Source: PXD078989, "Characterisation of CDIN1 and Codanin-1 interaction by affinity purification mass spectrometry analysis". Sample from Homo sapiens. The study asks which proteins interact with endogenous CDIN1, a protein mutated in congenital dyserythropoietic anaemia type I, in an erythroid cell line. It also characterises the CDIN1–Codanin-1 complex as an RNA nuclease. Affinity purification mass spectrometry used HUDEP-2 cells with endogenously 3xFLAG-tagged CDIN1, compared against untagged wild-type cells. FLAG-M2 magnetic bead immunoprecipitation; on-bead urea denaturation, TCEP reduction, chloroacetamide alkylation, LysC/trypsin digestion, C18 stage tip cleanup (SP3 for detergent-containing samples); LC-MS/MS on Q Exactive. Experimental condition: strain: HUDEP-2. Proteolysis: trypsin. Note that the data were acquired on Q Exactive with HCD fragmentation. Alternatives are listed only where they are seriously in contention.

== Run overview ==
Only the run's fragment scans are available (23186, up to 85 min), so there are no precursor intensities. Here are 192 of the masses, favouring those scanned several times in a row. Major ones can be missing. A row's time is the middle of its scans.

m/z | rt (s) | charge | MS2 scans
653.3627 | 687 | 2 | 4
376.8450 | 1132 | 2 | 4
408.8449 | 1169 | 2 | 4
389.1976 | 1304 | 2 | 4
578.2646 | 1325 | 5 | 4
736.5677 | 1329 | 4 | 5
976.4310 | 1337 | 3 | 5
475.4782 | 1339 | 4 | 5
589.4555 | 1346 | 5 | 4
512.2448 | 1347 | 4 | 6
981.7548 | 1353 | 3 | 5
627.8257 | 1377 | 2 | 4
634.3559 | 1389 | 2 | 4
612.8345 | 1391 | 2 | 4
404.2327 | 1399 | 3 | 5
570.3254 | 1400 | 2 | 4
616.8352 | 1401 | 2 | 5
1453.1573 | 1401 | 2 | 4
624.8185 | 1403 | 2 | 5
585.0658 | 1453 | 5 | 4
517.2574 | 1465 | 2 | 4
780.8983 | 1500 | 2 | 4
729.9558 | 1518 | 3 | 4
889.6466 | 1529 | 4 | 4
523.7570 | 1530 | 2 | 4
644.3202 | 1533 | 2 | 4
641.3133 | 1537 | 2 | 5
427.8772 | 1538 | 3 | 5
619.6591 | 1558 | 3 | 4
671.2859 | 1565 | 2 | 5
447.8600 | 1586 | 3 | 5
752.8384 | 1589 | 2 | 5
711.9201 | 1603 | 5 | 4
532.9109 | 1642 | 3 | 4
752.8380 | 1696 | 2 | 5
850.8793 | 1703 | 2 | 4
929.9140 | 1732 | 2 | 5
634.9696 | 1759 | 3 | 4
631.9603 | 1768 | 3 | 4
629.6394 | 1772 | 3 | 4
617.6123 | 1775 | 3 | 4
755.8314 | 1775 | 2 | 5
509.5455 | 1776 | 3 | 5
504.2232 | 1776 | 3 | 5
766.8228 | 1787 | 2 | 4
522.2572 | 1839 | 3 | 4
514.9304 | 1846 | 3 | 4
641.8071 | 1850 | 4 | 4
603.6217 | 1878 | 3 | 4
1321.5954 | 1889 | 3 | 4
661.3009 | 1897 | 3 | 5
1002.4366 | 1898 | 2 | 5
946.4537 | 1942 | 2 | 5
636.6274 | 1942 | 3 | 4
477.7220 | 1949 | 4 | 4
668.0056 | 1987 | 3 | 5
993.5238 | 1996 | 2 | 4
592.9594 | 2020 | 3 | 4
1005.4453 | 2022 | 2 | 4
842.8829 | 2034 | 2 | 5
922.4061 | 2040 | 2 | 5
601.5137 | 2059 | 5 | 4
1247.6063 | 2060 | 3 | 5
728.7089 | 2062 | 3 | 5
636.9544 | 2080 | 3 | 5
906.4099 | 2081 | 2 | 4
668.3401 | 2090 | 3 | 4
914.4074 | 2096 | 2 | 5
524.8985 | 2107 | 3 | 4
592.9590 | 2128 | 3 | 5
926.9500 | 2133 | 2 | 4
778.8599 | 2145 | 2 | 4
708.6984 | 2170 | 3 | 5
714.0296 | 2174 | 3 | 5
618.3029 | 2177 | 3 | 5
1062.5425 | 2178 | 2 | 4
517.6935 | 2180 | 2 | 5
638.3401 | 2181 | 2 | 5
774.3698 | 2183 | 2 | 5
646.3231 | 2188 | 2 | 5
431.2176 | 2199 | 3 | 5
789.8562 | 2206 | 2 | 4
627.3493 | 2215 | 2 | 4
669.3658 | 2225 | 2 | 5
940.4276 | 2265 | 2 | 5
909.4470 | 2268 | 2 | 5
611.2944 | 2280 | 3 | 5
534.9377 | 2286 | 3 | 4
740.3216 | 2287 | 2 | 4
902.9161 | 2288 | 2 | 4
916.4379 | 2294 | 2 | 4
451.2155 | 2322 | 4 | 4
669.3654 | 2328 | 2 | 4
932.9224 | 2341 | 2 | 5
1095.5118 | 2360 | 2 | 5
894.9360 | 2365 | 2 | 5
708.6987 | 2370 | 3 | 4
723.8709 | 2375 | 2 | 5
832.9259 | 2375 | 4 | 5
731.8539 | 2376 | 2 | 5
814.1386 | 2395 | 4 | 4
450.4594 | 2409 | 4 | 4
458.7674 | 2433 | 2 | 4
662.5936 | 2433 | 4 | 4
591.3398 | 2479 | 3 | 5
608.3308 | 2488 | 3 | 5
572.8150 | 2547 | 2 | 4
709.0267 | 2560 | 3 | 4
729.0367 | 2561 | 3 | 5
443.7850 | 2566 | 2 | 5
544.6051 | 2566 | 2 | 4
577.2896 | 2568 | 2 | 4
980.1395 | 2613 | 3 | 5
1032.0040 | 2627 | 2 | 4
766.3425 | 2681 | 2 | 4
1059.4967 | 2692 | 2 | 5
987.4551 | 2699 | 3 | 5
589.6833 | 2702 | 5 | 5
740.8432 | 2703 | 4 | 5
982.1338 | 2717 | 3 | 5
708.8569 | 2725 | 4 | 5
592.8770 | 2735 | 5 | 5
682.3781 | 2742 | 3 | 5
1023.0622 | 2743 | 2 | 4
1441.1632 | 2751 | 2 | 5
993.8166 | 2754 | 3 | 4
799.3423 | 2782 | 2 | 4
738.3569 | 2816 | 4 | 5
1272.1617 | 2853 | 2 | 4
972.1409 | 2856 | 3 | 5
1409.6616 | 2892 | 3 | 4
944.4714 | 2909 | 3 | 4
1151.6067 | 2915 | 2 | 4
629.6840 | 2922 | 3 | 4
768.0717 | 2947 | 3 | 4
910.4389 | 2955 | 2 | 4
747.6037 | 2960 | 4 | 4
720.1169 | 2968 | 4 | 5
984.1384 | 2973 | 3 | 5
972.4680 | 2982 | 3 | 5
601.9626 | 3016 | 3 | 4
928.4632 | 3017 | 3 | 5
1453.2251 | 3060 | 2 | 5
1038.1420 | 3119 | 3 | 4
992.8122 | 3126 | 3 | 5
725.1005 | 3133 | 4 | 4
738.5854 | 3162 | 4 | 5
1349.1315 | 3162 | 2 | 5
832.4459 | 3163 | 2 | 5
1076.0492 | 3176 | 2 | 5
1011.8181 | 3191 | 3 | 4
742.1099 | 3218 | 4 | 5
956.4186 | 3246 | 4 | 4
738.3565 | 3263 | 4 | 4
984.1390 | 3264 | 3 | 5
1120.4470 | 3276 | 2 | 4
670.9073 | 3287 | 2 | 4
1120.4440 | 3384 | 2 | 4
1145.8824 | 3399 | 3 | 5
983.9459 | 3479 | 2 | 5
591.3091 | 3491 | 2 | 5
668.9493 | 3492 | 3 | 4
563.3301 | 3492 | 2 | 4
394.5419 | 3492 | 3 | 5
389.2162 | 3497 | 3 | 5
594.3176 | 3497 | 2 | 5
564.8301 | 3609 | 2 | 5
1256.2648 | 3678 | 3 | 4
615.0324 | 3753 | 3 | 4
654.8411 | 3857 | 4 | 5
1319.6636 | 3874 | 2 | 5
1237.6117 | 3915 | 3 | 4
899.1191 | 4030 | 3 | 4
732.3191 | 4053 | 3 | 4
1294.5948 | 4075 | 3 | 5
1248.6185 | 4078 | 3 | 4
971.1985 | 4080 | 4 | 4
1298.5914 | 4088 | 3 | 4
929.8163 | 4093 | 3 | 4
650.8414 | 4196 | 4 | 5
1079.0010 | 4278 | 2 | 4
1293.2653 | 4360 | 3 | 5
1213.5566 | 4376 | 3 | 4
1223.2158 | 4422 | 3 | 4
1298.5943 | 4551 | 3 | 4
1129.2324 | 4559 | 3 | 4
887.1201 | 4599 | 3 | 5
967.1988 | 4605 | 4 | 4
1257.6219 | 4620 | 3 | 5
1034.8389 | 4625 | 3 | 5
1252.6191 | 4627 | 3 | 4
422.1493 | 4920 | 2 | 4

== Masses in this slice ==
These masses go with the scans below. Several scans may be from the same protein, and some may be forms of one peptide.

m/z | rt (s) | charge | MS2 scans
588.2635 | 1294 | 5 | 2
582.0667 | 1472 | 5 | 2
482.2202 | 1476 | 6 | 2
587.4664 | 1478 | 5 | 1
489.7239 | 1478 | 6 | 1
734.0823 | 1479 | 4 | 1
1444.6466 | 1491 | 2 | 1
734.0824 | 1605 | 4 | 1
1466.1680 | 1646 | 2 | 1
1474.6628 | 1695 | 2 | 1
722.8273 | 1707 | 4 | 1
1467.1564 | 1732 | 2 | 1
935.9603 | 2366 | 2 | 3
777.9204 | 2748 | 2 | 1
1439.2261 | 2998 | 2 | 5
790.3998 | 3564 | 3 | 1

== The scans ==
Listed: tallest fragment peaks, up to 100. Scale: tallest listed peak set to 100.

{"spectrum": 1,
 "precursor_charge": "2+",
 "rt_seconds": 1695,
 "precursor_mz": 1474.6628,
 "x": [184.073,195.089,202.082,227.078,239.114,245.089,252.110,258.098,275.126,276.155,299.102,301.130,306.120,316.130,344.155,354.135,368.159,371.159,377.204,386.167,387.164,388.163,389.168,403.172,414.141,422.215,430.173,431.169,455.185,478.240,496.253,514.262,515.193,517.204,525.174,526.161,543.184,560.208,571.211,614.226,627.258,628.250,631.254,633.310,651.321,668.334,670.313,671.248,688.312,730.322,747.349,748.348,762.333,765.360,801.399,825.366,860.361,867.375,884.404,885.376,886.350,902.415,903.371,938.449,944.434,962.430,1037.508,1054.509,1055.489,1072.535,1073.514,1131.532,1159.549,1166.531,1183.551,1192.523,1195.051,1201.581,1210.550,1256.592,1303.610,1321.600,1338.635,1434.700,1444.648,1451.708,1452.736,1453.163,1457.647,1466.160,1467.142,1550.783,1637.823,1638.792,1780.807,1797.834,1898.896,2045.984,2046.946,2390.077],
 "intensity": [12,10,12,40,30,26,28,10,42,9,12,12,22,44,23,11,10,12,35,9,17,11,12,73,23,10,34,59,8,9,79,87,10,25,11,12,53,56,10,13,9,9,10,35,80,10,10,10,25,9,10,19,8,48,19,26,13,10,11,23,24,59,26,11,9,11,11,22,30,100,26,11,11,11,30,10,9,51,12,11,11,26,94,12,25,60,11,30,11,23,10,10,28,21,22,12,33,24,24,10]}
Assignment: [+43.0058]-SNWEAGNTFTC[+57.0215]SVLHEGLHNHHTEK, fairly high, 85%
Matched peaks: 227.078 -> b2-H2O, 239.114 -> internal HT, 245.089 -> b2, 252.110 -> internal HN, 275.126 -> internal HH, 276.155 -> y2, 301.130 -> internal NW, 316.130 -> internal WE, 344.155 -> internal AGNT, 368.159 -> internal HTE, 377.204 -> y3, 387.164 -> internal WEA, 389.168 -> internal HNH, 403.172 -> a3, 414.141 -> b3-NH3, 422.215 -> internal GLHN, 430.173 -> internal NWE, 431.169 -> b3, 496.253 -> y4-H2O, 514.262 -> y4, 543.184 -> b4-NH3, 560.208 -> b4, 614.226 -> b5-NH3, 631.254 -> b5, 633.310 -> y5-H2O, 651.321 -> y5, 671.248 -> b6-NH3, 747.349 -> y6-H2O, 748.348 -> y6-NH3, 765.360 -> y6, 884.404 -> y7-H2O, 886.350 -> b8-NH3, 902.415 -> y7, 903.371 -> b8, 1054.509 -> y9-H2O, 1055.489 -> y9-NH3, 1072.535 -> y9, 1159.549 -> y20²⁺, 1183.551 -> y10-H2O, 1195.051 -> y21²⁺, 1201.581 -> y10, 1321.600 -> y11-NH3, 1338.635 -> y11, 1434.700 -> y12-NH3, 1451.708 -> y12, 1466.160 -> parent-NH3²⁺, 1550.783 -> y13, 1637.823 -> y14, 1780.807 -> y15-NH3, 1797.834 -> y15, 1898.896 -> y16, 2045.984 -> y17

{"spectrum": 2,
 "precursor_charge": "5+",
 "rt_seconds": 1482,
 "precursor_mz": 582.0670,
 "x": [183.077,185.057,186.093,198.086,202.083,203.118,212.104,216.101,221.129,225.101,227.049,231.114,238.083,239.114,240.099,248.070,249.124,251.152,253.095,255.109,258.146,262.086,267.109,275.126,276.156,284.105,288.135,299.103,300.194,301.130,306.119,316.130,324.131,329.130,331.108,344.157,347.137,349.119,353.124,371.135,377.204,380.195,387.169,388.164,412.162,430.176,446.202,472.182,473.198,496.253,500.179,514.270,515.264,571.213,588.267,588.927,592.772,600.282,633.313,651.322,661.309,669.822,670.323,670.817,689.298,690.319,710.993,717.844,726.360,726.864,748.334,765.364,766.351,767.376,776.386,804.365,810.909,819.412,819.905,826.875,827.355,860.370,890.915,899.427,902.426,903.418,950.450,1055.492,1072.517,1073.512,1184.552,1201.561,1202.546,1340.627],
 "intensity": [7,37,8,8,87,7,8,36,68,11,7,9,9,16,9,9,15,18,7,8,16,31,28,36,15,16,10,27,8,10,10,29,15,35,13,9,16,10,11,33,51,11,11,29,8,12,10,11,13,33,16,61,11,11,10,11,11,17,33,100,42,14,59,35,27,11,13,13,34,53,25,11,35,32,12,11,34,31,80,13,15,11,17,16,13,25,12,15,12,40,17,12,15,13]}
Compared with scan 1, the neutral mass is about 42.01 Da lighter. The peaks in common include scan 1's y2, y3, y4 and y5.
Assignment: SNWEAGNTFTC[+57.0215]SVLHEGLHN[+0.9840]HHTEK, fairly high, 90%; alternatively SNWEAGNTFTC[+57.0215]SVLHEGLHNHHTEK as its M+1 isotope, very low, 5%
A deamidated peptide is hard to tell from a heavier isotope of the unmodified one.
Matched peaks for the leading candidate: 185.057 -> b2-NH3, 202.083 -> b2, 225.101 -> internal HN[+0.9840]-CO, 239.114 -> internal HT, 248.070 -> internal C[+57.0215]S, 249.124 -> y4-NH3²⁺, 251.152 -> internal LH, 253.095 -> internal HN[+0.9840], 258.146 -> y2-H2O, 262.086 -> internal TC[+57.0215], 267.109 -> internal HE, 275.126 -> internal HH, 276.156 -> y2, 288.135 -> internal WE-CO, 300.194 -> internal SVL, 301.130 -> internal NW, 306.119 -> internal HEG-H2O, 316.130 -> internal WE, 324.131 -> internal HEG, 329.130 -> internal C[+57.0215]SV-H2O, 331.108 -> internal TC[+57.0215]S-H2O, 344.157 -> internal AGNT, 347.137 -> internal C[+57.0215]SV, 349.119 -> internal TC[+57.0215]S, 371.135 -> b3-NH3, 377.204 -> y3, 380.195 -> internal LHE, 387.169 -> internal WEA, 388.164 -> b3, 412.162 -> internal NWE-H2O, 430.176 -> internal NWE, 496.253 -> y4-H2O, 500.179 -> b4-NH3, 514.270 -> y4, 571.213 -> b5-NH3, 592.772 -> y10-H2O²⁺, 600.282 -> y15³⁺, 633.313 -> y5-H2O, 651.322 -> y5, 661.309 -> y11-H2O²⁺, 670.323 -> y11²⁺, 717.844 -> y12-H2O²⁺, 726.864 -> y12²⁺, 748.334 -> y6-H2O, 766.351 -> y6, 767.376 -> y13-H2O²⁺, 776.386 -> y13²⁺, 810.909 -> y14-H2O²⁺, 819.905 -> y14²⁺, 860.370 -> b8, 890.915 -> y15-H2O²⁺, 902.426 -> y23³⁺, 903.418 -> y7, 950.450 -> y16²⁺, 1055.492 -> y9-H2O, 1073.512 -> y9, 1184.552 -> y10-H2O, 1202.546 -> y10

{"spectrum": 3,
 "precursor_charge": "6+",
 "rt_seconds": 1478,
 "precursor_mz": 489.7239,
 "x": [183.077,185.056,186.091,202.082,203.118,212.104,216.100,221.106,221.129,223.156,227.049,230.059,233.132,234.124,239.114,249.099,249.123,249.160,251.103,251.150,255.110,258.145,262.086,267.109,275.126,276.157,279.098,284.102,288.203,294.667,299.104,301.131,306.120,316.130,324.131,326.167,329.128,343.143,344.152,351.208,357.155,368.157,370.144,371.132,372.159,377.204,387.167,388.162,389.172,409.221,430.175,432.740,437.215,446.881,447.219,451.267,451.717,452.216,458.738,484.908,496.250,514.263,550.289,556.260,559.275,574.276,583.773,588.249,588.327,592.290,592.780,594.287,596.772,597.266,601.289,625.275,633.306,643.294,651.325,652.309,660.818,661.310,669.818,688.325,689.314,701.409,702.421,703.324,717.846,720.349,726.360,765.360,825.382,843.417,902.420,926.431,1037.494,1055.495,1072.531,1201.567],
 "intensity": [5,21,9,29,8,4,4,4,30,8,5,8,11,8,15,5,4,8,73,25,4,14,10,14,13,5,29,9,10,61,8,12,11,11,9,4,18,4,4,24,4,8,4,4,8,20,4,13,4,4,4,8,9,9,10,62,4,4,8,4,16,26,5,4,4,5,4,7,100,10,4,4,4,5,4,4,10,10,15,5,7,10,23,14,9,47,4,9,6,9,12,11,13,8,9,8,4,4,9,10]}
Assignment: SNWEAGNTFT[+27.9949]C[+57.0215]SVLHEGLHNHHTEK, very low, 35%; alternatively SNWEAGNTFTC[+57.0215]S[+27.9949]VLHEGLHNHHTEK, very low, 35%; alternatively SNWEAGNT[+27.9949]FTC[+57.0215]SVLHEGLHNHHTEK, very low, 15%
Localization is not certain.
Matched peaks for the leading candidate: 185.056 -> b2-NH3, 202.082 -> b2, 249.123 -> y4-NH3²⁺, 258.145 -> y2-H2O, 276.157 -> y2, 306.120 -> internal HEG-H2O, 324.131 -> internal HEG, 326.167 -> y5²⁺, 368.157 -> internal HTE, 371.132 -> b3-NH3, 377.204 -> y3, 387.167 -> internal WEA, 388.162 -> b3, 430.175 -> internal NWE, 437.215 -> internal LHEG, 446.881 -> y11³⁺, 447.219 -> y11³⁺ isotope, 451.717 -> y7²⁺, 452.216 -> y7²⁺ isotope, 496.250 -> y4-H2O, 514.263 -> y4, 588.249 -> b5, 592.290 -> y10-H2O²⁺, 592.780 -> y10-NH3²⁺, 601.289 -> y10²⁺, 633.306 -> y5-H2O, 651.325 -> y5, 660.818 -> y11-H2O²⁺, 661.310 -> y11-NH3²⁺, 669.818 -> y11²⁺, 717.846 -> y12-NH3²⁺, 726.360 -> y12²⁺, 765.360 -> y6, 902.420 -> y7, 1037.494 -> y17²⁺, 1055.495 -> y9-NH3, 1072.531 -> y9, 1201.567 -> y10

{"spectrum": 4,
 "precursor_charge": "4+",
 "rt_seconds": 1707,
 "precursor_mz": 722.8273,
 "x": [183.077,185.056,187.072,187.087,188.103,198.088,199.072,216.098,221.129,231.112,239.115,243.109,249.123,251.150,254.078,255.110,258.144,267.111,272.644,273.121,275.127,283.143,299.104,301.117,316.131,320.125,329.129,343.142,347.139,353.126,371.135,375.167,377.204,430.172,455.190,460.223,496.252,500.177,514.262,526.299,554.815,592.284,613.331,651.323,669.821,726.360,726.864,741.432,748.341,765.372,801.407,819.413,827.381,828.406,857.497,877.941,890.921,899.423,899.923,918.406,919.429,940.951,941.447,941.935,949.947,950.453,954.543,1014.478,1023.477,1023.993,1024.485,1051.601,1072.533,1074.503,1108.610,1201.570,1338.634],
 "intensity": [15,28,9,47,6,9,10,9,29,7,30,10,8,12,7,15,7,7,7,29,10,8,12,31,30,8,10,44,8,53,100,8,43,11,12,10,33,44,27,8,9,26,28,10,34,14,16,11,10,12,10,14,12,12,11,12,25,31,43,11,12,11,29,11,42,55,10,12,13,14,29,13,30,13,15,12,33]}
Relative to scan 2, this peptide measures about 18.02 Da lighter. The peaks in common include scan 2's y3, y4 and y5.
Assignment: SN[-17.0265]WEAGNTFTC[+57.0215]SVLHEGLHNHHTEK, medium, 70%
Matched peaks: 185.056 -> b2, 187.072 -> internal EG, 188.103 -> internal NT-CO, 198.088 -> internal NT-H2O, 216.098 -> internal NT, 239.115 -> internal HT, 243.109 -> internal AGN, 249.123 -> y4-NH3²⁺, 251.150 -> internal LH, 255.110 -> internal GNT-H2O, 258.144 -> y2-H2O, 267.111 -> internal HE, 273.121 -> internal GNT, 275.127 -> internal HH, 316.131 -> internal WE, 329.129 -> internal C[+57.0215]SV-H2O, 343.142 -> a3, 347.139 -> internal C[+57.0215]SV, 353.126 -> b3-H2O, 371.135 -> b3, 377.204 -> y3, 460.223 -> internal C[+57.0215]SVL, 496.252 -> y4-H2O, 500.177 -> b4, 514.262 -> y4, 592.284 -> y10-H2O²⁺, 651.323 -> y5, 669.821 -> y11²⁺, 726.360 -> y12²⁺, 726.864 -> y12²⁺ isotope, 748.341 -> y6-NH3, 765.372 -> y6, 819.413 -> y14²⁺, 890.921 -> y15-NH3²⁺, 899.423 -> y15²⁺, 899.923 -> y15²⁺ isotope, 940.951 -> y16-H2O²⁺, 941.447 -> y16-NH3²⁺, 949.947 -> y16²⁺, 950.453 -> y16²⁺ isotope, 1014.478 -> y17-H2O²⁺, 1023.477 -> y17²⁺, 1072.533 -> y9, 1201.570 -> y10, 1338.634 -> y11

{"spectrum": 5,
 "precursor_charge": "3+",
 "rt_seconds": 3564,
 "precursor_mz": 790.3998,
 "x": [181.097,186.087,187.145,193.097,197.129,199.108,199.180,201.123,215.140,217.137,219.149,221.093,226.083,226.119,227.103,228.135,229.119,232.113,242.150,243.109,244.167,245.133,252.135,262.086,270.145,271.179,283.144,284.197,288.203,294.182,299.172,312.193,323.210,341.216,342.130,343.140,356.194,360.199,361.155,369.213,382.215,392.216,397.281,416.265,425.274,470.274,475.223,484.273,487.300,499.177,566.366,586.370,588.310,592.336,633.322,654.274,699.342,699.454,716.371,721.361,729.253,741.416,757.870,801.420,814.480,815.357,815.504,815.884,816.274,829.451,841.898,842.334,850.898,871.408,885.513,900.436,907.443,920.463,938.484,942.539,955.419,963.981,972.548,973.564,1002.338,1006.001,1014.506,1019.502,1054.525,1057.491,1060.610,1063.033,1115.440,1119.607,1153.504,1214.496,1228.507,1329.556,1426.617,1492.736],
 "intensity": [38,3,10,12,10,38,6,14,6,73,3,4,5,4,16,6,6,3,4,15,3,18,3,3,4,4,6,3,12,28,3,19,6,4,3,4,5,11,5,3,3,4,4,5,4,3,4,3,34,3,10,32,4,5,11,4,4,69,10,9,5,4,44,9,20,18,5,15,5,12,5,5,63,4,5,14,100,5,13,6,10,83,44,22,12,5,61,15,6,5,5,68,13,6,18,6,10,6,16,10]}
Assignment: MLPTIIADNAGYDSADLVAQLR with a sodium ion in place of a proton (+21.982 Da); the site is not settled, fairly high, 90%
Protein: T-complex protein 1 subunit beta (CCT2, P78371)
Matched peaks: 181.097 -> internal PT-H2O, 186.087 -> internal NA, 187.145 -> internal TI-CO, 193.097 -> internal GY-CO, 197.129 -> internal TI-H2O, 199.108 -> internal PT, 201.123 -> internal DL-CO, 215.140 -> internal TI, 217.137 -> a2, 221.093 -> internal GY, 229.119 -> internal DL, 242.150 -> internal QL, 243.109 -> internal NAG, 245.133 -> b2, 271.179 -> y2-NH3, 284.197 -> internal LVA, 288.203 -> y2, 294.182 -> internal LPT-H2O, 299.172 -> internal VAQ, 312.193 -> internal LPT, 416.265 -> y3, 425.274 -> internal LPTI, 470.274 -> y4-NH3, 487.300 -> y4, 586.370 -> y5, 699.454 -> y6, 757.870 -> y14²⁺, 814.480 -> y7, 841.898 -> y16-H2O²⁺, 850.898 -> y16²⁺, 885.513 -> y8, 907.443 -> y17²⁺, 963.981 -> y18²⁺, 972.548 -> y9, 1006.001 -> y19-NH3²⁺, 1014.506 -> y19²⁺, 1054.525 -> y20-NH3²⁺, 1063.033 -> y20²⁺

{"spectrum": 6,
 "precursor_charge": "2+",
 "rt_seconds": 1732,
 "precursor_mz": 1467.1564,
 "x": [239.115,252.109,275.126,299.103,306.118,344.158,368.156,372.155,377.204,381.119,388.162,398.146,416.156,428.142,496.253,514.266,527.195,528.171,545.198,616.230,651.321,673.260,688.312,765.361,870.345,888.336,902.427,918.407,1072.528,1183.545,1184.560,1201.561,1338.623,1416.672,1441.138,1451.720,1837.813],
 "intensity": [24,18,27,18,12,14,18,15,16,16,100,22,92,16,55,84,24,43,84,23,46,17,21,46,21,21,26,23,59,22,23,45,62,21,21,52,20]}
Relative to scan 1, the neutral mass is about 15.01 Da lighter. Recurring here: scan 1's y4, y5, y6, y7, y9, y10, y11 and y12. Shifted by that mass: that scan's b3 to 416.156, b4 to 545.198, b5 to 616.230.
Assignment: [+27.9949]-SNWEAGNTFTC[+57.0215]SVLHEGLHNHHTEK, fairly high, 85%; alternatively S[+27.9949]NWEAGNTFTC[+57.0215]SVLHEGLHNHHTEK, very low, 5%
Localization is not certain.
Matched peaks for the leading candidate: 239.115 -> internal HT, 252.109 -> internal HN, 275.126 -> internal HH, 344.158 -> internal AGNT, 368.156 -> internal HTE, 372.155 -> internal EAGN, 377.204 -> y3, 388.162 -> a3, 398.146 -> b3-H2O, 416.156 -> b3, 496.253 -> y4-H2O, 514.266 -> y4, 527.195 -> b4-H2O, 528.171 -> b4-NH3, 545.198 -> b4, 616.230 -> b5, 651.321 -> y5, 673.260 -> b6, 765.361 -> y6, 870.345 -> b8-H2O, 888.336 -> b8, 902.427 -> y7, 1072.528 -> y9, 1183.545 -> y10-H2O, 1184.560 -> y10-NH3, 1201.561 -> y10, 1338.623 -> y11, 1451.720 -> y12

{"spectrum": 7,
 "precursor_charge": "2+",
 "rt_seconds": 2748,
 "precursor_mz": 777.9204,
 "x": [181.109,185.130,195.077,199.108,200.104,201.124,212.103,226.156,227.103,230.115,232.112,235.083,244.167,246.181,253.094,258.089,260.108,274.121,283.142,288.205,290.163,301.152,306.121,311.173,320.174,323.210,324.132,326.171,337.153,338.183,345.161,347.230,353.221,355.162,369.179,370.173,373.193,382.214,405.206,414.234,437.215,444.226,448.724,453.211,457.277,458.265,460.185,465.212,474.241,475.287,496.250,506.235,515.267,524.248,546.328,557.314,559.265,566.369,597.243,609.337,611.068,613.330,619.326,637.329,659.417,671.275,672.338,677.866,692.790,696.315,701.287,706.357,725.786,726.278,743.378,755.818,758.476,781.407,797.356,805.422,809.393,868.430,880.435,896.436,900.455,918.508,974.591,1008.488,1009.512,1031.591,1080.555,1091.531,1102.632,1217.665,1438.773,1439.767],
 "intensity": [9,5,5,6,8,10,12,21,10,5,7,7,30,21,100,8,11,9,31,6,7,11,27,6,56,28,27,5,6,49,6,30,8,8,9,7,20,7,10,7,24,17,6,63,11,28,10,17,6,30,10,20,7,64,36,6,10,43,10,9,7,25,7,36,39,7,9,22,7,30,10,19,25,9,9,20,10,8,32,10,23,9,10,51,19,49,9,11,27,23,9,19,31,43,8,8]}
Assignment: SLHDALC[+57.0215]VLAQTVK, high, 99%
Protein: T-complex protein 1 subunit beta (CCT2, P78371)
Matched peaks: 185.130 -> internal AL, 200.104 -> internal AQ, 201.124 -> b2, 212.103 -> internal QT-H2O, 230.115 -> internal QT, 232.112 -> internal C[+57.0215]V-CO, 246.181 -> y2, 253.094 -> internal HD, 260.108 -> internal C[+57.0215]V, 274.121 -> internal LC[+57.0215], 283.142 -> internal AQT-H2O, 301.152 -> internal AQT, 320.174 -> b3-H2O, 324.132 -> internal HDA, 338.183 -> b3, 345.161 -> internal ALC[+57.0215], 347.230 -> y3, 373.193 -> internal LC[+57.0215]V, 414.234 -> internal LAQT, 437.215 -> internal LHDA, 444.226 -> internal ALC[+57.0215]V, 448.724 -> b8²⁺, 453.211 -> b4, 457.277 -> y4-H2O, 458.265 -> y4-NH3, 460.185 -> internal DALC[+57.0215], 475.287 -> y4, 496.250 -> b9-H2O²⁺, 506.235 -> b5-H2O, 524.248 -> b5, 546.328 -> y5, 609.337 -> y11²⁺, 619.326 -> b6-H2O, 637.329 -> b6, 659.417 -> y6, 677.866 -> y12²⁺, 758.476 -> y7, 797.356 -> b7, 896.436 -> b8, 918.508 -> y8, 1009.512 -> b9, 1031.591 -> y9, 1080.555 -> b10, 1102.632 -> y10, 1217.665 -> y11

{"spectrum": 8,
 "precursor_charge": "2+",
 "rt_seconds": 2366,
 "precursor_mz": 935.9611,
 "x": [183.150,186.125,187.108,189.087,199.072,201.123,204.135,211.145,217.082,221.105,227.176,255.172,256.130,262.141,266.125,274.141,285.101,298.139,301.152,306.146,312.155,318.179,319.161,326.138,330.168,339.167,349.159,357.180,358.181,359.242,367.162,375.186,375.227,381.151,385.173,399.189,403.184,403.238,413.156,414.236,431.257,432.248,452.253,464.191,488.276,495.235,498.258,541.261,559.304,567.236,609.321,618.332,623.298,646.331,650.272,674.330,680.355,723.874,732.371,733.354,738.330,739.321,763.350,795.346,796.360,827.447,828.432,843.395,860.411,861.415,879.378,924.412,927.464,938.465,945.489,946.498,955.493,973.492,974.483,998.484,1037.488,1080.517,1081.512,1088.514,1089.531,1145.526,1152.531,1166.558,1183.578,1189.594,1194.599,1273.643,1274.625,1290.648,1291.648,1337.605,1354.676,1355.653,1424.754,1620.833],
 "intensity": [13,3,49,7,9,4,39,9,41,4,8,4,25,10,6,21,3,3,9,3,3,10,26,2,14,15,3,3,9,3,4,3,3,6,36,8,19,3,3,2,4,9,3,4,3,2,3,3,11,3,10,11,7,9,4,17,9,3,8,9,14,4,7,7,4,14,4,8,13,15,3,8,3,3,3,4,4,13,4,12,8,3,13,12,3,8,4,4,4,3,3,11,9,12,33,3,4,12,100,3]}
Assignment: SVSELPIM[+15.9949]HQDWLN[+0.9840]GK, high, 98%
Matched peaks: 186.125 -> y2-H2O, 187.108 -> b2, 204.135 -> y2, 256.130 -> b3-H2O, 274.141 -> b3, 301.152 -> y3-H2O, 312.155 -> internal SEL-H2O, 319.161 -> y3, 330.168 -> internal SEL, 358.181 -> internal PIM[+15.9949], 381.151 -> internal HQD, 385.173 -> b4-H2O, 403.184 -> b4, 414.236 -> y4-H2O, 432.248 -> y4, 498.258 -> b5-H2O, 567.236 -> internal HQDW, 618.332 -> y5, 623.298 -> internal PIM[+15.9949]HQ, 733.354 -> y6, 738.330 -> internal PIM[+15.9949]HQD, 843.395 -> y7-H2O, 861.415 -> y7, 946.498 -> b9-CH4SO, 998.484 -> y8, 1081.512 -> y9-CH4SO, 1145.526 -> y9, 1189.594 -> b11-CH4SO, 1194.599 -> y10-CH4SO, 1291.648 -> y11-CH4SO, 1355.653 -> y11

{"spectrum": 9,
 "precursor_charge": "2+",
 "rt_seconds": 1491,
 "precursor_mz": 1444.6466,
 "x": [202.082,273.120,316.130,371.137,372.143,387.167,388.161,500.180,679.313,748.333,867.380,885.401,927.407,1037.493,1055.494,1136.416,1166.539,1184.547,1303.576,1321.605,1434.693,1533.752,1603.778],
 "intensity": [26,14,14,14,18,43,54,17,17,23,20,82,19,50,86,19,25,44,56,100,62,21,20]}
Assignment: SNWEAGNTFTC[+57.0215]SVLHEGLHN[-17.0265]HHTEK, very low, 35%
Matched peaks: 202.082 -> b2, 273.120 -> internal GNT, 316.130 -> internal WE, 371.137 -> b3-NH3, 372.143 -> internal HN[-17.0265]H, 387.167 -> internal WEA, 388.161 -> b3, 500.180 -> b4-NH3, 748.333 -> y6, 867.380 -> y7-H2O, 885.401 -> y7, 1037.493 -> y9-H2O, 1055.494 -> y9, 1166.539 -> y10-H2O, 1184.547 -> y10, 1303.576 -> y11-H2O, 1321.605 -> y11, 1434.693 -> y12, 1533.752 -> y13, 1603.778 -> y14-NH3

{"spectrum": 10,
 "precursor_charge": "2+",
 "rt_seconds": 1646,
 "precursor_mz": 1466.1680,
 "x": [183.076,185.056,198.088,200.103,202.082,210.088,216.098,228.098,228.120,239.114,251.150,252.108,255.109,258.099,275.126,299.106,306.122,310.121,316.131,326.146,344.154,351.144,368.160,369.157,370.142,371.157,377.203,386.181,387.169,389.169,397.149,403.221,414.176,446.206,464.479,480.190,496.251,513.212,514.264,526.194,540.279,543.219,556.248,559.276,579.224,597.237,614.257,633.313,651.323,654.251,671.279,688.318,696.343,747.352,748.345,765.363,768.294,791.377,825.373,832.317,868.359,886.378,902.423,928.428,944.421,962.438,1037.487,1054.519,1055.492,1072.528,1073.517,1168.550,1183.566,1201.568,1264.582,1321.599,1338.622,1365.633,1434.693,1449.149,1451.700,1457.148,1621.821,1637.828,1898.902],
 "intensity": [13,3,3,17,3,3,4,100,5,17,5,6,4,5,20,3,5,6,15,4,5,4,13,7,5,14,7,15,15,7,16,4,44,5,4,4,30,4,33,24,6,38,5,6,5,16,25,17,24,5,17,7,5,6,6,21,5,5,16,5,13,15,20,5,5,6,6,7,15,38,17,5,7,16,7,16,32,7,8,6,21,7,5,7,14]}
Against scan 6, this peptide measures about 1.98 Da lighter. Recurring here: scan 6's y4, y5, y6, y7, y9, y10, y11 and y12. Moved by the same mass: scan 6's b3 to 414.176, b4 to 543.219, b5 to 614.257, b6 to 671.279, b8 to 886.378.
Assignment: [+26.0157]-SNWEAGNTFTC[+57.0215]SVLHEGLHNHHTEK, fairly high, 90%
Matched peaks: 198.088 -> internal NT-H2O, 200.103 -> a2, 210.088 -> b2-H2O, 216.098 -> internal NT, 228.098 -> b2, 239.114 -> internal HT, 251.150 -> internal LH, 252.108 -> internal HN, 275.126 -> internal HH, 316.131 -> internal WE, 344.154 -> internal AGNT, 368.160 -> internal HTE, 369.157 -> internal WEA-H2O, 377.203 -> y3, 386.181 -> a3, 387.169 -> internal WEA, 389.169 -> internal HNH, 397.149 -> b3-NH3, 414.176 -> b3, 496.251 -> y4-H2O, 514.264 -> y4, 526.194 -> b4-NH3, 543.219 -> b4, 597.237 -> b5-NH3, 614.257 -> b5, 633.313 -> y5-H2O, 651.323 -> y5, 654.251 -> b6-NH3, 671.279 -> b6, 747.352 -> y6-H2O, 748.345 -> y6-NH3, 765.363 -> y6, 768.294 -> b7-NH3, 868.359 -> b8-H2O, 886.378 -> b8, 902.423 -> y7, 1054.519 -> y9-H2O, 1055.492 -> y9-NH3, 1072.528 -> y9, 1183.566 -> y10-H2O, 1201.568 -> y10, 1321.599 -> y11-NH3, 1338.622 -> y11, 1434.693 -> y12-NH3, 1451.700 -> y12, 1457.148 -> parent-H2O²⁺, 1637.828 -> y14, 1898.902 -> y16

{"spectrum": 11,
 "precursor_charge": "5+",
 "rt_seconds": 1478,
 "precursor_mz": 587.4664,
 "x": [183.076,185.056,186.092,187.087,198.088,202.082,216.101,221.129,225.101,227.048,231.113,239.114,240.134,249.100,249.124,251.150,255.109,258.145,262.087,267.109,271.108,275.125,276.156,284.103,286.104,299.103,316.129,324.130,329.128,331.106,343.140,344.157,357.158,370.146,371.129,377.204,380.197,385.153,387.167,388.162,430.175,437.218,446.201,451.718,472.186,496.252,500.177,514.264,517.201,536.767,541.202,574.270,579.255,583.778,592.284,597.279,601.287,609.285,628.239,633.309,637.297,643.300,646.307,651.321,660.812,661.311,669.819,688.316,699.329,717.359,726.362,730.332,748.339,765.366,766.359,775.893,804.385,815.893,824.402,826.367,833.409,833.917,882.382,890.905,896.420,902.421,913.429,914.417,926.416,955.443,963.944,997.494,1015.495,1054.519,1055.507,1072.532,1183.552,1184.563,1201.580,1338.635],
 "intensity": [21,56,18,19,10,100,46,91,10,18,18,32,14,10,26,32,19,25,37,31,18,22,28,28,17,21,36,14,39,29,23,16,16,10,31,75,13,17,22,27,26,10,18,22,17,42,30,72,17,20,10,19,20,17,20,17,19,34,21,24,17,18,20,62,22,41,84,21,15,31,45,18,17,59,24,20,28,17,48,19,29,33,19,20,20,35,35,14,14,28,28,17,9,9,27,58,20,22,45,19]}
Same neutral mass as scan 6, in a different charge state, but 4 min earlier. A modification may sit on another residue here, which would move the fragments between the two sites. Shared peaks include scan 6's y3, y4, y5, y6, y7, y9, y10 and y11.
Assignment: SNWEAGNTFTC[+57.0215]S[+27.9949]VLHEGLHNHHTEK, fairly high, 90%
Matched peaks: 185.056 -> b2-NH3, 202.082 -> b2, 239.114 -> internal HT, 249.100 -> internal HE-H2O, 249.124 -> y4-NH3²⁺, 251.150 -> internal LH, 258.145 -> y2-H2O, 262.087 -> internal TC[+57.0215], 267.109 -> internal HE, 275.125 -> internal HH, 276.156 -> y2, 316.129 -> internal WE, 324.130 -> internal HEG, 344.157 -> internal AGNT, 370.146 -> b3-H2O, 371.129 -> b3-NH3, 377.204 -> y3, 387.167 -> internal WEA, 388.162 -> b3, 430.175 -> internal NWE, 437.218 -> internal LHEG, 451.718 -> y7²⁺, 496.252 -> y4-H2O, 500.177 -> b4-NH3, 514.264 -> y4, 517.201 -> b4, 536.767 -> y9²⁺, 592.284 -> y10-H2O²⁺, 601.287 -> y10²⁺, 609.285 -> y15³⁺, 628.239 -> b6-NH3, 633.309 -> y5-H2O, 651.321 -> y5, 660.812 -> y11-H2O²⁺, 661.311 -> y11-NH3²⁺, 669.819 -> y11²⁺, 717.359 -> y12-H2O²⁺, 726.362 -> y12²⁺, 748.339 -> y6-NH3, 765.366 -> y6, 775.893 -> y13²⁺, 824.402 -> y14-H2O²⁺, 833.409 -> y14²⁺, 833.917 -> y14²⁺ isotope, 902.421 -> y7, 913.429 -> y15²⁺, 955.443 -> y16-NH3²⁺, 963.944 -> y16²⁺, 997.494 -> y8-H2O, 1015.495 -> y8, 1054.519 -> y9-H2O, 1055.507 -> y9-NH3, 1072.532 -> y9, 1183.552 -> y10-H2O, 1184.563 -> y10-NH3, 1201.580 -> y10, 1338.635 -> y11

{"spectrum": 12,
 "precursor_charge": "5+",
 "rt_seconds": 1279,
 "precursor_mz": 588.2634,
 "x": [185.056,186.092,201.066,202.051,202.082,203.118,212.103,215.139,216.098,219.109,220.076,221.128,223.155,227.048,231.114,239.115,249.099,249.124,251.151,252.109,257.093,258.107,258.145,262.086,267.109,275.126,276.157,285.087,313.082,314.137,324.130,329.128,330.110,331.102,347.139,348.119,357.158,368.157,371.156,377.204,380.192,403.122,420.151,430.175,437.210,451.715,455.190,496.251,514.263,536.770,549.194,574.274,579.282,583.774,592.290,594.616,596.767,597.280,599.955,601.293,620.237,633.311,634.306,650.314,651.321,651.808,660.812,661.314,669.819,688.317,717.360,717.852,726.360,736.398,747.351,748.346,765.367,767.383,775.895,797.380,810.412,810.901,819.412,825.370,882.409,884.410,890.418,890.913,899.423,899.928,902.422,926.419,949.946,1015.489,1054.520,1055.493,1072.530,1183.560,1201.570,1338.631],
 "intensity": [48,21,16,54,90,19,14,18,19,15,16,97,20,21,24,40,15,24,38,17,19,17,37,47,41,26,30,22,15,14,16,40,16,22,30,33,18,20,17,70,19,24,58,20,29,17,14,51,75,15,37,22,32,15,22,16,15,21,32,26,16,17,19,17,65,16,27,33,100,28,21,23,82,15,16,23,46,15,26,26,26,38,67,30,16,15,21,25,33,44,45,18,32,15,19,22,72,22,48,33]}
Against scan 6, this peptide measures about 3.98 Da heavier. Shared peaks include scan 6's y3, y4, y5, y6, y7, y9, y10 and y11. Moved by the same mass: scan 6's b4 to 549.194.
Assignment: SNW[+31.9898]EAGNTFTC[+57.0215]SVLHEGLHNHHTEK, fairly high, 90%
Matched peaks: 185.056 -> b2-NH3, 202.082 -> b2, 216.098 -> internal NT, 223.155 -> internal LH-CO, 239.115 -> internal HT, 249.099 -> internal HE-H2O, 249.124 -> y4-NH3²⁺, 251.151 -> internal LH, 252.109 -> internal HN, 258.107 -> internal EAG, 258.145 -> y2-H2O, 262.086 -> internal TC[+57.0215], 267.109 -> internal HE, 275.126 -> internal HH, 276.157 -> y2, 324.130 -> internal HEG, 329.128 -> internal C[+57.0215]SV-H2O, 330.110 -> internal W[+31.9898]E-H2O, 347.139 -> internal C[+57.0215]SV, 348.119 -> internal W[+31.9898]E, 368.157 -> internal HTE, 377.204 -> y3, 380.192 -> internal LHE, 403.122 -> b3-NH3, 420.151 -> b3, 451.715 -> y7²⁺, 496.251 -> y4-H2O, 514.263 -> y4, 536.770 -> y9²⁺, 549.194 -> b4, 592.290 -> y10-H2O²⁺, 599.955 -> y15³⁺, 601.293 -> y10²⁺, 620.237 -> b5, 633.311 -> y5-H2O, 651.321 -> y5, 660.812 -> y11-H2O²⁺, 661.314 -> y11-H2O²⁺ isotope, 669.819 -> y11²⁺, 717.360 -> y12-H2O²⁺, 717.852 -> y12-NH3²⁺, 726.360 -> y12²⁺, 747.351 -> y6-H2O, 748.346 -> y6-NH3, 765.367 -> y6, 767.383 -> y13-NH3²⁺, 775.895 -> y13²⁺, 810.412 -> y14-H2O²⁺, 810.901 -> y14-NH3²⁺, 819.412 -> y14²⁺, 884.410 -> y7-H2O, 890.418 -> y15-H2O²⁺, 890.913 -> y15-NH3²⁺, 899.423 -> y15²⁺, 899.928 -> y15²⁺ isotope, 902.422 -> y7, 949.946 -> y16²⁺, 1054.520 -> y9-H2O, 1055.493 -> y9-NH3, 1072.530 -> y9, 1183.560 -> y10-H2O, 1201.570 -> y10, 1338.631 -> y11

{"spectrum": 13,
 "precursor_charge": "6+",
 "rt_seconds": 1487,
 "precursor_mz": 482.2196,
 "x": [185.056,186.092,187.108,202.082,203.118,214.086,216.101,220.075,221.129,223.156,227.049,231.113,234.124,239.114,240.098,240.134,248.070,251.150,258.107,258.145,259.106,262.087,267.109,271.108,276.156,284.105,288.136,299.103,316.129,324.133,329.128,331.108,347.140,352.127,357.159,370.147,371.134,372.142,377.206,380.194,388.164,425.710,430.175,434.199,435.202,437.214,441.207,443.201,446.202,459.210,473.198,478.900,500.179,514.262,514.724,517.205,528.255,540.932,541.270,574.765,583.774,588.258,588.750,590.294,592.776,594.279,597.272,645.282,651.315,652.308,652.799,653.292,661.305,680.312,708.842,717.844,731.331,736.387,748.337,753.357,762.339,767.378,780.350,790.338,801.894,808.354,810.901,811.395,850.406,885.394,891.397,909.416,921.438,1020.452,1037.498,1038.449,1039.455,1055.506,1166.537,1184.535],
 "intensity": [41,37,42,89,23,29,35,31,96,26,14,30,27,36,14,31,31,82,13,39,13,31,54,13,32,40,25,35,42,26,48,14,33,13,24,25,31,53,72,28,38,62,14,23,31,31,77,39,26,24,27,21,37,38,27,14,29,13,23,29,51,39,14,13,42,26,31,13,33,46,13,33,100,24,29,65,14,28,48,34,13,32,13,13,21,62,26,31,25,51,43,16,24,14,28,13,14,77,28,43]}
Against scan 2, this peptide measures about 18.02 Da lighter. Shared peaks include that scan's b2, b3, y2, y3, y4 and y5. Shifted by that mass, divided by the ion's charge: scan 2's y6 to 748.337, y7 to 885.394, y9 to 1055.506, y10 to 1184.535, y11²⁺ to 661.305.
Assignment: SNWEAGNTFTC[+57.0215]SVLHEGLHN[-17.0265]HHTEK, medium, 75%
Matched peaks: 185.056 -> b2-NH3, 187.108 -> internal SV, 202.082 -> b2, 220.075 -> internal C[+57.0215]S-CO, 223.156 -> internal LH-CO, 239.114 -> internal HT, 240.098 -> internal EAG-H2O, 248.070 -> internal C[+57.0215]S, 251.150 -> internal LH, 258.107 -> internal EAG, 258.145 -> y2-H2O, 262.087 -> internal TC[+57.0215], 267.109 -> internal HE, 276.156 -> y2, 288.136 -> internal WE-CO, 316.129 -> internal WE, 329.128 -> internal C[+57.0215]SV-H2O, 347.140 -> internal C[+57.0215]SV, 370.147 -> b3-H2O, 371.134 -> b3-NH3, 372.142 -> internal HN[-17.0265]H, 377.206 -> y3, 380.194 -> internal LHE, 388.164 -> b3, 430.175 -> internal NWE, 434.199 -> y7-H2O²⁺, 437.214 -> internal LHEG, 441.207 -> y11³⁺, 443.201 -> y7²⁺, 478.900 -> y12³⁺, 500.179 -> b4-NH3, 514.262 -> y4, 517.205 -> b4, 528.255 -> y9²⁺, 540.932 -> y14³⁺, 541.270 -> y14³⁺ isotope, 583.774 -> y10-H2O²⁺, 592.776 -> y10²⁺, 594.279 -> y15³⁺, 651.315 -> y5, 652.308 -> y11-H2O²⁺, 652.799 -> y11-NH3²⁺, 661.305 -> y11²⁺, 708.842 -> y12-H2O²⁺, 717.844 -> y12²⁺, 748.337 -> y6, 767.378 -> y13²⁺, 801.894 -> y14-H2O²⁺, 810.901 -> y14²⁺, 811.395 -> y14²⁺ isotope, 885.394 -> y7, 1037.498 -> y9-H2O, 1055.506 -> y9, 1166.537 -> y10-H2O, 1184.535 -> y10

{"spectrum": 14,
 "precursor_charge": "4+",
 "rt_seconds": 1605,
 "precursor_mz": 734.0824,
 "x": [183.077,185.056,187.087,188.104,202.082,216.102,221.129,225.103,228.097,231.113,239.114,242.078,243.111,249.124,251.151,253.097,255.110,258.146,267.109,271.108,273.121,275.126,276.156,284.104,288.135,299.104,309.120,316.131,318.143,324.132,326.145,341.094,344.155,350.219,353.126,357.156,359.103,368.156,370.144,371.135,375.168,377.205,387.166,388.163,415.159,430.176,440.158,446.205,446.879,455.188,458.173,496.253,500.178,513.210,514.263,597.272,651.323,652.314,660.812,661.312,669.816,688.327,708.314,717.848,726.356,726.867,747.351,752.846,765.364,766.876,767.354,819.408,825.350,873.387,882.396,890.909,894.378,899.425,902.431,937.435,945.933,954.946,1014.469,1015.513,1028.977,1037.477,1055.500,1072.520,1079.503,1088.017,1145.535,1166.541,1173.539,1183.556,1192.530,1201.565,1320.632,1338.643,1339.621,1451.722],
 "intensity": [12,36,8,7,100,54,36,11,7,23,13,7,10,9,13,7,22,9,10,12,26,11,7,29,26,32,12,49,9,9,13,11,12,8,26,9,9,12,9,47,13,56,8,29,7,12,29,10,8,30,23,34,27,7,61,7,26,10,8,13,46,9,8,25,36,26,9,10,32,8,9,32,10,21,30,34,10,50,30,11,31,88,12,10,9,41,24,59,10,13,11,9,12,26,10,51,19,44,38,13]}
The same neutral mass as scan 6, in a different charge state, but 2 min earlier. A modification may sit on another residue here, which would move the fragments between the two sites. Recurring here: that scan's y4, y5, y6, y7, y9, y10, y11 and y12.
Assignment: SNWEAGNTFT[+27.9949]C[+57.0215]SVLHEGLHNHHTEK, medium, 75%; alternatively SNWEAGNT[+27.9949]FTC[+57.0215]SVLHEGLHNHHTEK, very low, 10%
Localization is not certain.
Matched peaks for the leading candidate: 185.056 -> b2-NH3, 202.082 -> b2, 239.114 -> internal HT, 243.111 -> internal AGN, 249.124 -> y4-NH3²⁺, 251.151 -> internal LH, 255.110 -> internal GNT-H2O, 258.146 -> y2-H2O, 267.109 -> internal HE, 273.121 -> internal GNT, 275.126 -> internal HH, 276.156 -> y2, 288.135 -> internal WE-CO, 316.131 -> internal WE, 324.132 -> internal HEG, 344.155 -> internal AGNT, 350.219 -> internal VLH, 368.156 -> internal HTE, 370.144 -> b3-H2O, 371.135 -> b3-NH3, 377.205 -> y3, 387.166 -> internal WEA, 388.163 -> b3, 430.176 -> internal NWE, 446.879 -> y11³⁺, 496.253 -> y4-H2O, 500.178 -> b4-NH3, 514.263 -> y4, 651.323 -> y5, 660.812 -> y11-H2O²⁺, 661.312 -> y11-NH3²⁺, 669.816 -> y11²⁺, 717.848 -> y12-NH3²⁺, 726.356 -> y12²⁺, 747.351 -> y6-H2O, 765.364 -> y6, 766.876 -> y13-H2O²⁺, 819.408 -> y14²⁺, 890.909 -> y15-NH3²⁺, 899.425 -> y15²⁺, 902.431 -> y7, 954.946 -> y16-H2O²⁺, 1015.513 -> y8, 1028.977 -> y17-NH3²⁺, 1037.477 -> y17²⁺, 1055.500 -> y9-NH3, 1072.520 -> y9, 1079.503 -> y18-NH3²⁺, 1088.017 -> y18²⁺, 1173.539 -> y20²⁺, 1183.556 -> y10-H2O, 1201.565 -> y10, 1320.632 -> y11-H2O, 1338.643 -> y11, 1451.722 -> y12

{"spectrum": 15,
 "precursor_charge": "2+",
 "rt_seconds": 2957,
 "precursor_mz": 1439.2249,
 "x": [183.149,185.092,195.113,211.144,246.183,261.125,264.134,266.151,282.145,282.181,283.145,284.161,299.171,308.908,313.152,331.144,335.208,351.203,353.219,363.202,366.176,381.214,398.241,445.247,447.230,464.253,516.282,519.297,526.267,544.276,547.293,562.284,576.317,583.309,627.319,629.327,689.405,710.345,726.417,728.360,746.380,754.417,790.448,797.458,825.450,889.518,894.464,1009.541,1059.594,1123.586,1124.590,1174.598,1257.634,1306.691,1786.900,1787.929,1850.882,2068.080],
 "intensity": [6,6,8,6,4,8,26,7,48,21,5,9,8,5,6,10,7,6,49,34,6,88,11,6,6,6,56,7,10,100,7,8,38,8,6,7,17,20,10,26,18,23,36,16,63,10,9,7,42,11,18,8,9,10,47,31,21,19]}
Assignment: TTPPSVYPLAPGSAAQTNSM[+15.9949]VTLGC[+57.0215]LVK as its M+1 isotope, medium, 80%; alternatively [+26.0157]-TTAPSVYPLAPVC[+57.0215]GDTTGSSVTLGC[+57.0215]LVK, very low, 5%
More than one peptide fits the precursor and some of the fragments.
Matched peaks for the leading candidate: 185.092 -> b2-H2O, 246.183 -> y2, 266.151 -> internal PSV-H2O, 282.145 -> b3-H2O, 282.181 -> internal PLA, 284.161 -> internal PSV, 313.152 -> internal APGS, 331.144 -> internal LGC[+57.0215], 381.214 -> internal PPSV, 445.247 -> internal YPLA, 519.297 -> y4, 544.276 -> internal PPSVY, 576.317 -> y5, 583.309 -> b6, 689.405 -> y6, 728.360 -> b7-H2O, 746.380 -> b7, 790.448 -> y7, 889.518 -> y8, 1009.541 -> b10-H2O, 1059.594 -> y10-CH4SO, 1123.586 -> y10, 1124.590 -> b11

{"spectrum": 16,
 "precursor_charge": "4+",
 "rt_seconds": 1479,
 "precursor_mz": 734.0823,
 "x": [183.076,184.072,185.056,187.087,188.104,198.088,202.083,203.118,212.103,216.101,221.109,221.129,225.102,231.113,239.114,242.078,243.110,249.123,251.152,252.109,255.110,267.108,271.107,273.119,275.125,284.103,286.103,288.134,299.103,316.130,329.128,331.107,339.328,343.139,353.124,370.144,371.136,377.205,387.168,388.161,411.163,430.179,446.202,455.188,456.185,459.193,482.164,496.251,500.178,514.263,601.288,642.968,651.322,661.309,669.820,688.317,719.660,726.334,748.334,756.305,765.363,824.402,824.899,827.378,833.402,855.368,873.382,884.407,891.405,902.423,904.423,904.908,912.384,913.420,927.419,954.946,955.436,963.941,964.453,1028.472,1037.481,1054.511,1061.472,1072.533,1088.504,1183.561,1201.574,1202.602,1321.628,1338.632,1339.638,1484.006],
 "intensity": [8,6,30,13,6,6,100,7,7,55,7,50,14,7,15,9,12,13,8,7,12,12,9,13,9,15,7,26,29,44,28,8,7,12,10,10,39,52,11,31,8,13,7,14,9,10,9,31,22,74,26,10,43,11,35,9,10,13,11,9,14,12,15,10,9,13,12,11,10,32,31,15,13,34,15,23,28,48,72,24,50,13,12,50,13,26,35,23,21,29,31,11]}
The same neutral mass as scan 6, at another charge, but 4 min earlier. A modification may sit on another residue here, which would move the fragments between the two sites. The peaks in common include scan 6's y3, y4, y5, y6, y7, y9, y10 and y11.
Assignment: SNWEAGNTFTC[+57.0215]S[+27.9949]VLHEGLHNHHTEK, fairly high, 85%
Matched peaks: 184.072 -> b2-H2O, 185.056 -> b2-NH3, 202.083 -> b2, 239.114 -> internal HT, 243.110 -> internal AGN, 249.123 -> y4-NH3²⁺, 251.152 -> internal LH, 252.109 -> internal HN, 255.110 -> internal GNT-H2O, 267.108 -> internal HE, 273.119 -> internal GNT, 275.125 -> internal HH, 288.134 -> internal WE-CO, 316.130 -> internal WE, 371.136 -> b3-NH3, 377.205 -> y3, 387.168 -> internal WEA, 388.161 -> b3, 496.251 -> y4-H2O, 500.178 -> b4-NH3, 514.263 -> y4, 601.288 -> y10²⁺, 642.968 -> y16³⁺, 651.322 -> y5, 661.309 -> y11-NH3²⁺, 669.820 -> y11²⁺, 748.334 -> y6-NH3, 765.363 -> y6, 824.402 -> y14-H2O²⁺, 824.899 -> y14-NH3²⁺, 833.402 -> y14²⁺, 884.407 -> y7-H2O, 902.423 -> y7, 904.423 -> y15-H2O²⁺, 904.908 -> y15-NH3²⁺, 913.420 -> y15²⁺, 954.946 -> y16-H2O²⁺, 955.436 -> y16-NH3²⁺, 963.941 -> y16²⁺, 1028.472 -> y17-H2O²⁺, 1037.481 -> y17²⁺, 1054.511 -> y9-H2O, 1072.533 -> y9, 1183.561 -> y10-H2O, 1201.574 -> y10, 1338.632 -> y11, 1339.638 -> y11 isotope

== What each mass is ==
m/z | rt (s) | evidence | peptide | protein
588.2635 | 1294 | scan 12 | SNW[+31.9898]EAGNTFTC[+57.0215]SVLHEGLHNHHTEK | -
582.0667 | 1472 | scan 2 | SNWEAGNTFTC[+57.0215]SVLHEGLHN[+0.9840]HHTEK | -
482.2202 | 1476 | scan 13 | SNWEAGNTFTC[+57.0215]SVLHEGLHN[-17.0265]HHTEK (uncertain) | -
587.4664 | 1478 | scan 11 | SNWEAGNTFTC[+57.0215]S[+27.9949]VLHEGLHNHHTEK | -
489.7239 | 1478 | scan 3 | SNWEAGNTFT[+27.9949]C[+57.0215]SVLHEGLHNHHTEK (site uncertain) | -
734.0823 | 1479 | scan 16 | SNWEAGNTFTC[+57.0215]S[+27.9949]VLHEGLHNHHTEK | -
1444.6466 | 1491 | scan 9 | SNWEAGNTFTC[+57.0215]SVLHEGLHN[-17.0265]HHTEK (only a guess) | -
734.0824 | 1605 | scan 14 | SNWEAGNTFT[+27.9949]C[+57.0215]SVLHEGLHNHHTEK (site uncertain) | -
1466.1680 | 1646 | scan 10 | [+26.0157]-SNWEAGNTFTC[+57.0215]SVLHEGLHNHHTEK | -
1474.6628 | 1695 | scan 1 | [+43.0058]-SNWEAGNTFTC[+57.0215]SVLHEGLHNHHTEK | -
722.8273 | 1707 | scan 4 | SN[-17.0265]WEAGNTFTC[+57.0215]SVLHEGLHNHHTEK (uncertain) | -
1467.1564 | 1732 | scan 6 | [+27.9949]-SNWEAGNTFTC[+57.0215]SVLHEGLHNHHTEK (site uncertain) | -
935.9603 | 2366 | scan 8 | SVSELPIM[+15.9949]HQDWLN[+0.9840]GK | -
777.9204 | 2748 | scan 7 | SLHDALC[+57.0215]VLAQTVK | CCT2
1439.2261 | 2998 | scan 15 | TTPPSVYPLAPGSAAQTNSM[+15.9949]VTLGC[+57.0215]LVK as its M+1 isotope (uncertain) | -
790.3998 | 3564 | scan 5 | MLPTIIADNAGYDSADLVAQLR plus a sodium ion in place of a proton (+21.982 Da), site not determined | CCT2

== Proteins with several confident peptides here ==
- Scans 5 and 7: 2 peptides of T-complex protein 1 subunit beta (CCT2, P78371). These scans cover residues 389-402 and 445-466 of its 535 residues.